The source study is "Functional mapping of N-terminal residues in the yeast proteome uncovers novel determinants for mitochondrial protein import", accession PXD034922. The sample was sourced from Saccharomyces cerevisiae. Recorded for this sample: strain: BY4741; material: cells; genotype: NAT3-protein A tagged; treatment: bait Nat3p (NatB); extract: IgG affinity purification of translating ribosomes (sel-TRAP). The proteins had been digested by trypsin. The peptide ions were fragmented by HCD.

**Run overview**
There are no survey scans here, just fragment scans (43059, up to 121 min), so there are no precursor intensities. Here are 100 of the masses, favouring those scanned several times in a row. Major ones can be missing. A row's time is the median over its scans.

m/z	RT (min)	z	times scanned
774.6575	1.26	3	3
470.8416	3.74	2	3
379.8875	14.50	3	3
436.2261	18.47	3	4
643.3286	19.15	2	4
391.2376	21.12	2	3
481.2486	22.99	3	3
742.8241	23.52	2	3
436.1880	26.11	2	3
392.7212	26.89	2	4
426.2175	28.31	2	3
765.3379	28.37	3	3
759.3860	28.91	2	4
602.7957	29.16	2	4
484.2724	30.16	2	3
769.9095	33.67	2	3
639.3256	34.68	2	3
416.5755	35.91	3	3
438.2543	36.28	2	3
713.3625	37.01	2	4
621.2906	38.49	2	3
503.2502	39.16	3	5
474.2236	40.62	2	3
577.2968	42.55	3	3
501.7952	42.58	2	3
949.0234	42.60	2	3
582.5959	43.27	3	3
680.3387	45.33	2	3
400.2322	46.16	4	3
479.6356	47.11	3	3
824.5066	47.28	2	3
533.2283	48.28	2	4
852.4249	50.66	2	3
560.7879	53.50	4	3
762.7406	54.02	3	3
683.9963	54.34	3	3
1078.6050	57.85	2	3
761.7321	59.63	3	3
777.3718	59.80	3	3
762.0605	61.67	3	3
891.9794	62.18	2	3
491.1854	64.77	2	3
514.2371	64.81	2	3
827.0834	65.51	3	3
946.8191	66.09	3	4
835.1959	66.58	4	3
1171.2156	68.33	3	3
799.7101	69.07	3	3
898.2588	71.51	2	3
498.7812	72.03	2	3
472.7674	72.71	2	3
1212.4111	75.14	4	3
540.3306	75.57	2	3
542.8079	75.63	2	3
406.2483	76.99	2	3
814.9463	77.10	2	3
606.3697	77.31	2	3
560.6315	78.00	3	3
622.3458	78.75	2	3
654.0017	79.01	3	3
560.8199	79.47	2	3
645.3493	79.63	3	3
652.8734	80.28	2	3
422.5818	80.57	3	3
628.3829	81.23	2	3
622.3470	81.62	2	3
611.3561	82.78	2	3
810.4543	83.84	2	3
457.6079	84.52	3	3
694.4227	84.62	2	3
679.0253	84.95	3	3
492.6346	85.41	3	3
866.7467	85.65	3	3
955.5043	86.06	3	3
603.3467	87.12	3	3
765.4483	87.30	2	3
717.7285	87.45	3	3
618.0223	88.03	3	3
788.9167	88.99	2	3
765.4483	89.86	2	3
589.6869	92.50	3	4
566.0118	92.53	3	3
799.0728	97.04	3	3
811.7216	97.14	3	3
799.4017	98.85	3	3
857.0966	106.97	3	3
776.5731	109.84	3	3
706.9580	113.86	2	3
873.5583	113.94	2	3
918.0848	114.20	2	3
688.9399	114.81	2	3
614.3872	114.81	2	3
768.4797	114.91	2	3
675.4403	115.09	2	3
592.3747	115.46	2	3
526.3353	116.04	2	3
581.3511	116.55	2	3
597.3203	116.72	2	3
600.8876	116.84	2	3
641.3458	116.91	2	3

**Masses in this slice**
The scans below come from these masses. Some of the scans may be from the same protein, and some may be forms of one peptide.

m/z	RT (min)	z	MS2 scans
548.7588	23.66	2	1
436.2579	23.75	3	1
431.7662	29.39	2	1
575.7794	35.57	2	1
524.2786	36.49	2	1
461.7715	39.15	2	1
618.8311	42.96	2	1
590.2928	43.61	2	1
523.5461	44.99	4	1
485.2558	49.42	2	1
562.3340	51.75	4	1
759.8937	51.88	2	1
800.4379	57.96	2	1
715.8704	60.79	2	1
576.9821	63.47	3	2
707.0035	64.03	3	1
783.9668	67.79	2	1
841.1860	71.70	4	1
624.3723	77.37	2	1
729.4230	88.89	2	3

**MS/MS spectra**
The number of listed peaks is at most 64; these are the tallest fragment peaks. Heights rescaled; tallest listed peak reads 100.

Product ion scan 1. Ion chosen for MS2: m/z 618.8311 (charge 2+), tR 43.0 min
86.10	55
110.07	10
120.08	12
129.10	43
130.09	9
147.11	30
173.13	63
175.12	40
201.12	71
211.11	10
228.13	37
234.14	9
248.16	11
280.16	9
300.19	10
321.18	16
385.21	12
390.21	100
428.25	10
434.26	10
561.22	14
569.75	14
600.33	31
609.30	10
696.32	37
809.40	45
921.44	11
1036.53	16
Best candidate: SLVQLSTMETK (99%)
Source protein: Regulatory protein SIR4 (SIR4, P11978)
Interpreted peaks:
  147.11 y(1)
  248.16 y(2)
  609.30 y(5)
  696.32 y(6)
  809.40 y(7)
  1036.53 y(9)
  201.12 b(2)
  300.19 b(3)
  428.25 b(4)
  129.10 y(1)-H2O
  130.09 y(1)-NH3
  173.13 a(2)
  228.13 int. VQ
  86.10 imm L/I

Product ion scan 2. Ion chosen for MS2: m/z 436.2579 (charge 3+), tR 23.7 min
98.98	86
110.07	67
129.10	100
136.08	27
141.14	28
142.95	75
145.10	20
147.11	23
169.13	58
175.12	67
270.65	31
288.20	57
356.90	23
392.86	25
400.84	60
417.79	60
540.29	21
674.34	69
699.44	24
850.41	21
Best candidate: KIQNLGIHDIR (85%)
Source protein: Epsin-5 (ENT5, Q03769)
Interpreted peaks:
  175.12 y(1)
  288.20 y(2)
  540.29 y(4)
  270.65 y(4)^2
  110.07 imm H

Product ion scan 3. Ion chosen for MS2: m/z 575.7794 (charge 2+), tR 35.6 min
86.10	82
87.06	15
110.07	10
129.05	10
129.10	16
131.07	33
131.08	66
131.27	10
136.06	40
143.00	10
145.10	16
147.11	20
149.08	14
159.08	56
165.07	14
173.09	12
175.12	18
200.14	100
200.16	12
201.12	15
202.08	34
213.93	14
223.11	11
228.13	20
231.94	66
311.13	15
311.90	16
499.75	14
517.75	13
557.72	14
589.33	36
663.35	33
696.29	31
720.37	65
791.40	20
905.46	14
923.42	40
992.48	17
Best candidate: SASNAMDSVLR (99%)
Source protein: General transcription and DNA repair factor IIH subunit TFB2 (TFB2, Q02939)
Interpreted peaks:
  175.12 y(1)
  589.33 y(5)
  720.37 y(6)
  791.40 y(7)
  905.46 y(8)
  992.48 y(9)
  159.08 b(2)
  131.08 a(2)
  86.10 imm L/I
  87.06 imm N

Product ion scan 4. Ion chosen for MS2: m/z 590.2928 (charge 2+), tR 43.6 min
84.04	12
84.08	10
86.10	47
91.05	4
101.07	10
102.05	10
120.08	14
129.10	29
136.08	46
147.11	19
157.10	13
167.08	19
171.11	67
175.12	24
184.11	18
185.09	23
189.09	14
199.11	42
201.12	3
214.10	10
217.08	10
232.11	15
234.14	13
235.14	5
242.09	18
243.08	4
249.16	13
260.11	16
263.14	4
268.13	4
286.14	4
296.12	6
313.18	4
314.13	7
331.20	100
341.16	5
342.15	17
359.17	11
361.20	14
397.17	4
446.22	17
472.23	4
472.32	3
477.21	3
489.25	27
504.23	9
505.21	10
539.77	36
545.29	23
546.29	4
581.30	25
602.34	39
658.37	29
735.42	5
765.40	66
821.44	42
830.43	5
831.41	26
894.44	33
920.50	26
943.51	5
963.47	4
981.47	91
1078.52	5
Best candidate: TPSEYIQWR (99%)
Source protein: Elongation factor 3A (YEF3, P16521) (or a close relative)
Interpreted peaks:
  175.12 y(1)
  361.20 y(2)
  489.25 y(3)
  602.34 y(4)
  765.40 y(5)
  894.44 y(6)
  981.47 y(7)
  1078.52 y(8)
  539.77 y(8)^2
  199.11 b(2)
  286.14 b(3)
  472.23 y(3)-NH3
  963.47 y(7)-H2O
  268.13 b(3)-H2O
  397.17 b(4)-H2O
  171.11 a(2)
  157.10 int. PS-CO
  167.08 int. PS-H2O
  185.09 int. PS
  189.09 int. SE-CO
  217.08 int. SE
  84.04 imm E-H2O
  86.10 imm L/I
  101.07 imm Q
  102.05 imm E
  136.08 imm Y

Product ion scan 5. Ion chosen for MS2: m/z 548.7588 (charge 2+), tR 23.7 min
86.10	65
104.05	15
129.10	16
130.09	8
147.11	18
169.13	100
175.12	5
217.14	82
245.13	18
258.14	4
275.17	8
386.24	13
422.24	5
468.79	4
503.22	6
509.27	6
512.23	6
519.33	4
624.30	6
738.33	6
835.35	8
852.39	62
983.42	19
Best candidate: LMNNDSFQK (99%)
Source protein: Protein SST2 (SST2, P11972)
Interpreted peaks:
  147.11 y(1)
  275.17 y(2)
  422.24 y(3)
  509.27 y(4)
  624.30 y(5)
  738.33 y(6)
  852.39 y(7)
  983.42 y(8)
  245.13 b(2)
  129.10 y(1)-H2O
  130.09 y(1)-NH3
  258.14 y(2)-NH3
  835.35 y(7)-NH3
  217.14 a(2)
  86.10 imm L/I
  104.05 imm M

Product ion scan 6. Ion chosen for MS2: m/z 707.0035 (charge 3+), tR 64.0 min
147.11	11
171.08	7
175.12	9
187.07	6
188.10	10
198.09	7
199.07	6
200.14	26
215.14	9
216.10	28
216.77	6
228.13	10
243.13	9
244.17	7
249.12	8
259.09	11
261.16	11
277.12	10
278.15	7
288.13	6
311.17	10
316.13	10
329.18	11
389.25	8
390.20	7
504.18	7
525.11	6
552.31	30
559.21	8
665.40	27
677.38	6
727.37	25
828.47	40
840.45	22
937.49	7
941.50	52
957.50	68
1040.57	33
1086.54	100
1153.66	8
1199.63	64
Best candidate: EGFENMEEIVTLSHLENK (99%)
Source protein: Protein HIR2 (HIR2, P32480)
Interpreted peaks:
  147.11 y(1)
  261.16 y(2)
  390.20 y(3)
  727.37 y(6)
  840.45 y(7)
  941.50 y(8)
  1040.57 y(9)
  1153.66 y(10)
  187.07 b(2)
  316.13 b(3)-H2O
  559.21 b(5)-H2O
  504.18 int. ENME

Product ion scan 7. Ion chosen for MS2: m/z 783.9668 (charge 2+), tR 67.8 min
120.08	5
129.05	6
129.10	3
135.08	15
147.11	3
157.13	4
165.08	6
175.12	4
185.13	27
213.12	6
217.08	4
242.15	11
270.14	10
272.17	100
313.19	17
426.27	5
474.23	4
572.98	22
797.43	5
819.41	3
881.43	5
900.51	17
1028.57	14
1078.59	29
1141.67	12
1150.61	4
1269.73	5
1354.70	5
Best candidate: LAIGALQSSLLIDPR (99%)
Source protein: Protein AST2 (AST2, P39945)
Interpreted peaks:
  175.12 y(1)
  272.17 y(2)
  900.51 y(8)
  1028.57 y(9)
  1141.67 y(10)
  1269.73 y(12)
  185.13 b(2)
  426.27 b(5)
  157.13 a(2)
  242.15 int. LQ
  313.19 int. ALQ

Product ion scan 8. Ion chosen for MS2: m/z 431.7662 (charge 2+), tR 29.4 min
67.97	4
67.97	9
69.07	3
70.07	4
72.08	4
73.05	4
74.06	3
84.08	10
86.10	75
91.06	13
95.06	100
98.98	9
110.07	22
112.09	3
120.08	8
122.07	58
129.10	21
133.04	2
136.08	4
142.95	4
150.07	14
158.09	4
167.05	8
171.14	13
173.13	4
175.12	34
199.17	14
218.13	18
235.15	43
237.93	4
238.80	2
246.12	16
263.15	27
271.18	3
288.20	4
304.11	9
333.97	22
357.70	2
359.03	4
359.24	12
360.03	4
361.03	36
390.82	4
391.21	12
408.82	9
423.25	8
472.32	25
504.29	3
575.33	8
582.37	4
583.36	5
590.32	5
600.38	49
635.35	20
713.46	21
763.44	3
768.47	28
Best candidate: [Delta:H(2)C(2)]-HNILALR (85%)
Source protein: T-complex protein 1 subunit zeta (CCT6, P39079)
Interpreted peaks:
  175.12 y(1)
  288.20 y(2)
  359.24 y(3)
  472.32 y(4)
  391.21 b(3)
  504.29 b(4)
  575.33 b(5)
  158.09 y(1)-NH3
  271.18 y(2)-NH3
  423.25 parent-NH3^2
  86.10 imm L/I
  110.07 imm H
  112.09 imm R-NH3

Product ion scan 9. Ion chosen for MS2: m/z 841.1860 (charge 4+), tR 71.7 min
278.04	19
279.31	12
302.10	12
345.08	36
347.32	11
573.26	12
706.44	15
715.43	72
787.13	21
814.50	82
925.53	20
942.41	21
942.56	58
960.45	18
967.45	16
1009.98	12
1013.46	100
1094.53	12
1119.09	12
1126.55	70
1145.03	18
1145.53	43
Best candidate: RVGNVGEDDAIPEVSHAGDVSTTLQVVNELLK (60%)
Source protein: Elongation factor 3A (YEF3, P16521), if the peptide is right
Interpreted peaks:
  715.43 y(6)
  814.50 y(7)
  942.56 y(8)
  1013.46 b(10)
  1126.55 b(11)
  925.53 y(8)-NH3
  1094.53 b(22)-H2O^2
  1145.03 b(23)-H2O^2
  1145.53 b(23)-NH3^2
  302.10 int. GED

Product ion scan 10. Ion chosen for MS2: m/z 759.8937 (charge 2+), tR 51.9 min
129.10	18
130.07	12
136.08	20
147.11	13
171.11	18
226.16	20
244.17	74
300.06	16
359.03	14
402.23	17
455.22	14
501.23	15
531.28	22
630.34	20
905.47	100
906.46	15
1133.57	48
Best candidate: IGTNDLFQVESAPK (99%)
Source protein: Regulatory protein SIR4 (SIR4, P11978)
Interpreted peaks:
  147.11 y(1)
  244.17 y(2)
  402.23 y(4)
  531.28 y(5)
  630.34 y(6)
  905.47 y(8)
  1133.57 y(10)
  171.11 b(2)
  501.23 b(5)
  129.10 y(1)-H2O
  226.16 y(2)-H2O

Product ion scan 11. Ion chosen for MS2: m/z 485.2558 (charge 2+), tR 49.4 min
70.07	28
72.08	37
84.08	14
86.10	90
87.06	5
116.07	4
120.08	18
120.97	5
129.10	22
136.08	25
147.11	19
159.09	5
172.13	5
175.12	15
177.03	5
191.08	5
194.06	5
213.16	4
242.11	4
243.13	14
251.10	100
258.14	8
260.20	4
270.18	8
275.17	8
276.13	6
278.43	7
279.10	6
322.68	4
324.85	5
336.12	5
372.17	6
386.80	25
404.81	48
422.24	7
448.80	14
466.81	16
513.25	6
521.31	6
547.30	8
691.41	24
Best candidate: DYGLVFQK (99%)
Source protein: General transcription and DNA repair factor IIH subunit TFB2 (TFB2, Q02939)
Interpreted peaks:
  147.11 y(1)
  275.17 y(2)
  422.24 y(3)
  521.31 y(4)
  691.41 y(6)
  279.10 b(2)
  336.12 b(3)
  129.10 y(1)-H2O
  258.14 y(2)-NH3
  251.10 a(2)
  213.16 int. LV
  270.18 int. GLV
  276.13 int. FQ
  72.08 imm V
  84.08 imm K-NH3
  86.10 imm L/I
  120.08 imm F
  136.08 imm Y

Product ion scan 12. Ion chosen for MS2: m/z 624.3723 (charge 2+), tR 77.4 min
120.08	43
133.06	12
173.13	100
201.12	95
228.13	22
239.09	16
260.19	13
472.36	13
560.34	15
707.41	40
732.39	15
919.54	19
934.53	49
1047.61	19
Best candidate: SLLNLFSNVLK (99%)
Source protein: Regulatory protein SIR4 (SIR4, P11978)
Interpreted peaks:
  260.19 y(2)
  560.34 y(5)
  707.41 y(6)
  934.53 y(8)
  1047.61 y(9)
  201.12 b(2)
  173.13 a(2)
  228.13 int. LN
  120.08 imm F

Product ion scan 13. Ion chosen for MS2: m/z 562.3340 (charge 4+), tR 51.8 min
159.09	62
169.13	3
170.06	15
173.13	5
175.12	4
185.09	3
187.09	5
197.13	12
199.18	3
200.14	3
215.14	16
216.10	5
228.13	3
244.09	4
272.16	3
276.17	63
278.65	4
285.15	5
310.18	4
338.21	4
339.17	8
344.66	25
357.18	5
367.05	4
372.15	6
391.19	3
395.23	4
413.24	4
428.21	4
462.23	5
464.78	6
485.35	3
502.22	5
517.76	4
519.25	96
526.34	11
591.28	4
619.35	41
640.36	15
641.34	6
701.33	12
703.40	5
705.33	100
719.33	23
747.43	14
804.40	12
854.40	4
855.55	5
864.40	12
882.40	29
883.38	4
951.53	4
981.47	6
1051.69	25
Best candidate: EILGINLANEQPVLEKPLKK (90%)
Source protein: Regulatory protein SIR4 (SIR4, P11978)
Interpreted peaks:
  485.35 y(4)
  855.55 y(7)
  1051.69 y(9)
  526.34 y(9)^2
  747.43 y(13)^2
  413.24 b(4)
  640.36 b(6)
  703.40 y(12)-NH3^2
  338.21 b(3)-H2O
  395.23 b(4)-H2O
  215.14 a(2)

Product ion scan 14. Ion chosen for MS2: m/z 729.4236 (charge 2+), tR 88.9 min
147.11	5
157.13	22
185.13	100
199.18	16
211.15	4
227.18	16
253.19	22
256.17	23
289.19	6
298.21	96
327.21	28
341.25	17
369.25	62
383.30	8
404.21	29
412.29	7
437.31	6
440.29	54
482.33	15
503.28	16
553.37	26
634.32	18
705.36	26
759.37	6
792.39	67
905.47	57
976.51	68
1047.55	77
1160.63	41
Best candidate: IAILAAISAMVDAAK (99%)
Source protein: Elongation factor 3A (YEF3, P16521)
Interpreted peaks:
  147.11 y(1)
  289.19 y(3)
  404.21 y(4)
  503.28 y(5)
  634.32 y(6)
  705.36 y(7)
  792.39 y(8)
  905.47 y(9)
  976.51 y(10)
  1047.55 y(11)
  1160.63 y(12)
  185.13 b(2)
  298.21 b(3)
  482.33 b(5)
  553.37 b(6)
  157.13 a(2)
  199.18 int. IL-CO
  227.18 int. IL
  256.17 int. LAA
  369.25 int. AILA

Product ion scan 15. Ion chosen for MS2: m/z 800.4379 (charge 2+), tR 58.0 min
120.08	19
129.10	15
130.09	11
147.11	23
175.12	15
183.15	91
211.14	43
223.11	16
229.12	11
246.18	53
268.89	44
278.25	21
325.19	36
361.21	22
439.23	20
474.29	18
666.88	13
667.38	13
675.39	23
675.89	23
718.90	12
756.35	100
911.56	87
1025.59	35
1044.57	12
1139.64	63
Best candidate: YSPINNPNLILDVK (99%)
Source protein: Protein HIR2 (HIR2, P32480)
Interpreted peaks:
  147.11 y(1)
  246.18 y(2)
  361.21 y(3)
  474.29 y(4)
  911.56 y(8)
  1025.59 y(9)
  1139.64 y(10)
  675.39 y(12)^2
  718.90 y(13)^2
  129.10 y(1)-H2O
  130.09 y(1)-NH3
  666.88 y(12)-NH3^2
  223.11 a(2)
  183.15 int. PI-CO
  211.14 int. PI
  229.12 int. LD
  325.19 int. PIN
  439.23 int. PINN
  667.38 y(12)-NH3^2 iso1
  675.89 y(12)^2 iso1

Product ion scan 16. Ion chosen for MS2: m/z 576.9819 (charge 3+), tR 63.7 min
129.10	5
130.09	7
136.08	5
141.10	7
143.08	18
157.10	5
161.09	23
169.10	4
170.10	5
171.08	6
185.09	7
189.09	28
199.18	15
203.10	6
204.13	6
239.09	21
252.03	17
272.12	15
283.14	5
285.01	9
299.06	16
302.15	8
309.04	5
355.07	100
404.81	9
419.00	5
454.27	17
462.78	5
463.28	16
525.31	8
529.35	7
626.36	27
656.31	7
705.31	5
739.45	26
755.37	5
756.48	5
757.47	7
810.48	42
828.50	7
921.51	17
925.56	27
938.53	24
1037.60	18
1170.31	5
Best candidate: STTTMGLVQALTAHLGK (99%)
Source protein: C-1-tetrahydrofolate synthase, cytoplasmic (ADE3, P07245)
Interpreted peaks:
  204.13 y(2)
  454.27 y(4)
  525.31 y(5)
  626.36 y(6)
  739.45 y(7)
  810.48 y(8)
  938.53 y(9)
  1037.60 y(10)
  189.09 b(2)
  129.10 y(1)-H2O
  130.09 y(1)-NH3
  921.51 y(9)-NH3
  171.08 b(2)-H2O
  272.12 b(3)-H2O
  161.09 a(2)
  185.09 int. TT-H2O
  203.10 int. TT
  302.15 int. MGL

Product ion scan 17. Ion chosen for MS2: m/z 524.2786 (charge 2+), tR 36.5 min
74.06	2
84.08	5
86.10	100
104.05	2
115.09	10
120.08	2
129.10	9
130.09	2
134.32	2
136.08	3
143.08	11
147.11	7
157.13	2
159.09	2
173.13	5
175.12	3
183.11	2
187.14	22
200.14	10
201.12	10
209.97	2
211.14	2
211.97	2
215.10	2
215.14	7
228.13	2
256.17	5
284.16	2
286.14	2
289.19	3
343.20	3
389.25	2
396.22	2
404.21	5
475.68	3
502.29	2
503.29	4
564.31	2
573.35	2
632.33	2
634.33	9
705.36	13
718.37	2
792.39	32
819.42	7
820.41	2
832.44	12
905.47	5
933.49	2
Compared with scan 14, the neutral mass is about 410.29 Da lighter. The peaks in common include scan 14's y(1), y(3), y(4), y(5), y(6), y(7), y(8) and y(9). Moved by the same mass: that scan's b(6) to 143.08 (b(2) here).
Best candidate: AAISAMVDAAK (99%)
Source protein: Elongation factor 3A (YEF3, P16521)
Interpreted peaks:
  147.11 y(1)
  289.19 y(3)
  404.21 y(4)
  503.29 y(5)
  634.33 y(6)
  705.36 y(7)
  792.39 y(8)
  905.47 y(9)
  143.08 b(2)
  256.17 b(3)
  343.20 b(4)
  129.10 y(1)-H2O
  130.09 y(1)-NH3
  200.14 y(2)-H2O
  201.12 y(2)-NH3
  396.22 b(5)-H2O
  115.09 a(2)
  215.10 int. VD
  286.14 int. VDA
  84.08 imm K-NH3
  86.10 imm L/I
  104.05 imm M

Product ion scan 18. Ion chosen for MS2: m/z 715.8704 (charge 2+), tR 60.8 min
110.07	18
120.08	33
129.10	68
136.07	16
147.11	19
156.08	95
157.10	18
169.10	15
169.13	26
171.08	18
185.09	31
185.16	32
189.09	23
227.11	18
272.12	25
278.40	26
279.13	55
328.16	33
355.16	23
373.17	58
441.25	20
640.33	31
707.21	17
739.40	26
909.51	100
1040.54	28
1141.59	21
Relative to scan 16, the neutral mass is about 298.20 Da lighter. The peaks in common include scan 16's b(2). Moved by the same mass: scan 16's y(4) to 156.08 (y(1) here), y(5) to 227.11 (y(2) here), y(6) to 328.16 (y(3) here), y(7) to 441.25 (y(4) here), y(9) to 640.33 (y(6) here).
Best candidate: STTTMGLVQALTAH (99%)
Source protein: C-1-tetrahydrofolate synthase, cytoplasmic (ADE3, P07245)
Interpreted peaks:
  156.08 y(1)
  227.11 y(2)
  328.16 y(3)
  441.25 y(4)
  640.33 y(6)
  739.40 y(7)
  909.51 y(9)
  1040.54 y(10)
  1141.59 y(11)
  189.09 b(2)
  171.08 b(2)-H2O
  272.12 b(3)-H2O
  373.17 b(4)-H2O
  110.07 imm H

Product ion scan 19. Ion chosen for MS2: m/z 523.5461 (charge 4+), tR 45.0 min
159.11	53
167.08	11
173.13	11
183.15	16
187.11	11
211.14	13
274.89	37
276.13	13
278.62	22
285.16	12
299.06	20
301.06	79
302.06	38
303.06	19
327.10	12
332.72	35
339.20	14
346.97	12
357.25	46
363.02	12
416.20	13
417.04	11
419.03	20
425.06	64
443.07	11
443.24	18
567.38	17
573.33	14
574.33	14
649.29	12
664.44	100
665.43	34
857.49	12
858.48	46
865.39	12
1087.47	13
Best candidate: RQMEESSKPLQIPPLPLK (90%)
Source protein: C-1-tetrahydrofolate synthase, cytoplasmic (ADE3, P07245)
Interpreted peaks:
  357.25 y(3)
  567.38 y(5)
  664.44 y(6)
  332.72 y(6)^2
  285.16 b(2)
  416.20 b(3)
  339.20 int. PLQ

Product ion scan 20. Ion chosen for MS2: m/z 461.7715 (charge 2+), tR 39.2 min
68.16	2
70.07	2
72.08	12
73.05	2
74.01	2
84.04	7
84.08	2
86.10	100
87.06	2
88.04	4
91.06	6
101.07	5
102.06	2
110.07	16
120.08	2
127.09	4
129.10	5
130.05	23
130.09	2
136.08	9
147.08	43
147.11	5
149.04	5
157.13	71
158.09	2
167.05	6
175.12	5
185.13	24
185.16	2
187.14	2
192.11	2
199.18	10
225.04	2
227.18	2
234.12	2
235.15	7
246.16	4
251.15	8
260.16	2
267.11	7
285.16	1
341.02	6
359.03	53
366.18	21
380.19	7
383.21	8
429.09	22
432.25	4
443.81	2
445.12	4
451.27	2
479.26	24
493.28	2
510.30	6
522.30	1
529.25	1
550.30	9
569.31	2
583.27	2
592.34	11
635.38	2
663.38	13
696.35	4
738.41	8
Best candidate: ALVEHIIQ (95%)
Source protein: Large ribosomal subunit protein eL19A (RPL19A, P0CX82)
Interpreted peaks:
  147.08 y(1)
  260.16 y(2)
  510.30 y(4)
  738.41 y(6)
  185.13 b(2)
  550.30 b(5)
  663.38 b(6)
  130.05 y(1)-NH3
  493.28 y(4)-NH3
  157.13 a(2)
  635.38 a(6)
  199.18 int. II-CO
  227.18 int. II
  251.15 int. HI
  267.11 int. EH
  366.18 int. VEH
  380.19 int. EHI
  479.26 int. LVEH
  72.08 imm V
  84.04 imm E-H2O
  86.10 imm L/I
  101.07 imm Q
  102.06 imm E
  110.07 imm H

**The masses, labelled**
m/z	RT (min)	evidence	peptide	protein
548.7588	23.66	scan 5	LMNNDSFQK	SST2
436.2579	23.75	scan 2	KIQNLGIHDIR	ENT5
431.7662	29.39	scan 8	[Delta:H(2)C(2)]-HNILALR	CCT6
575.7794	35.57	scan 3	SASNAMDSVLR	TFB2
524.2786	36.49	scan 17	AAISAMVDAAK	YEF3
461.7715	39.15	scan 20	ALVEHIIQ	RPL19A
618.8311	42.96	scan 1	SLVQLSTMETK	SIR4
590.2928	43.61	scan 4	TPSEYIQWR	YEF3 (or a close relative)
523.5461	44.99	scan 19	RQMEESSKPLQIPPLPLK	ADE3
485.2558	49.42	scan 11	DYGLVFQK	TFB2
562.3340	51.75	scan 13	EILGINLANEQPVLEKPLKK	SIR4
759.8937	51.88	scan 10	IGTNDLFQVESAPK	SIR4
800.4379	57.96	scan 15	YSPINNPNLILDVK	HIR2
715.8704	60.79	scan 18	STTTMGLVQALTAH	ADE3
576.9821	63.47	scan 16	STTTMGLVQALTAHLGK	ADE3
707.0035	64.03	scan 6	EGFENMEEIVTLSHLENK	HIR2
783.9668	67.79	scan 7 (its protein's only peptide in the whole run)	LAIGALQSSLLIDPR	AST2 (rests on one peptide)
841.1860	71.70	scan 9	RVGNVGEDDAIPEVSHAGDVSTTLQVVNELLK (uncertain)	YEF3, if the peptide is right
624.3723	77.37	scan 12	SLLNLFSNVLK	SIR4
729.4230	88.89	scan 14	IAILAAISAMVDAAK	YEF3

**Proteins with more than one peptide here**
- Scans 1, 10, 12 and 13: 4 peptides of Regulatory protein SIR4 (SIR4, P11978). These scans cover residues 191-210, 601-614, 639-649 and 1140-1150 of its 1358 residues.
- Scans 3 and 11: 2 peptides of General transcription and DNA repair factor IIH subunit TFB2 (TFB2, Q02939). These scans cover residues 255-262 and 287-297 of its 513 residues.
- Scans 4, 14 and 17: 3 peptides of Elongation factor 3A (YEF3, P16521). These scans cover residues 147-161 and 751-759 of its 1044 residues. 1 of the peptides could also come from a close relative. Scan 9 may belong here too.
- Scans 6 and 15: 2 peptides of Protein HIR2 (HIR2, P32480). These scans cover residues 508-521 and 767-784 of its 875 residues.
- Scans 16, 18 and 19: 3 peptides of C-1-tetrahydrofolate synthase, cytoplasmic (ADE3, P07245). These scans cover residues 298-315 and 391-407 of its 946 residues.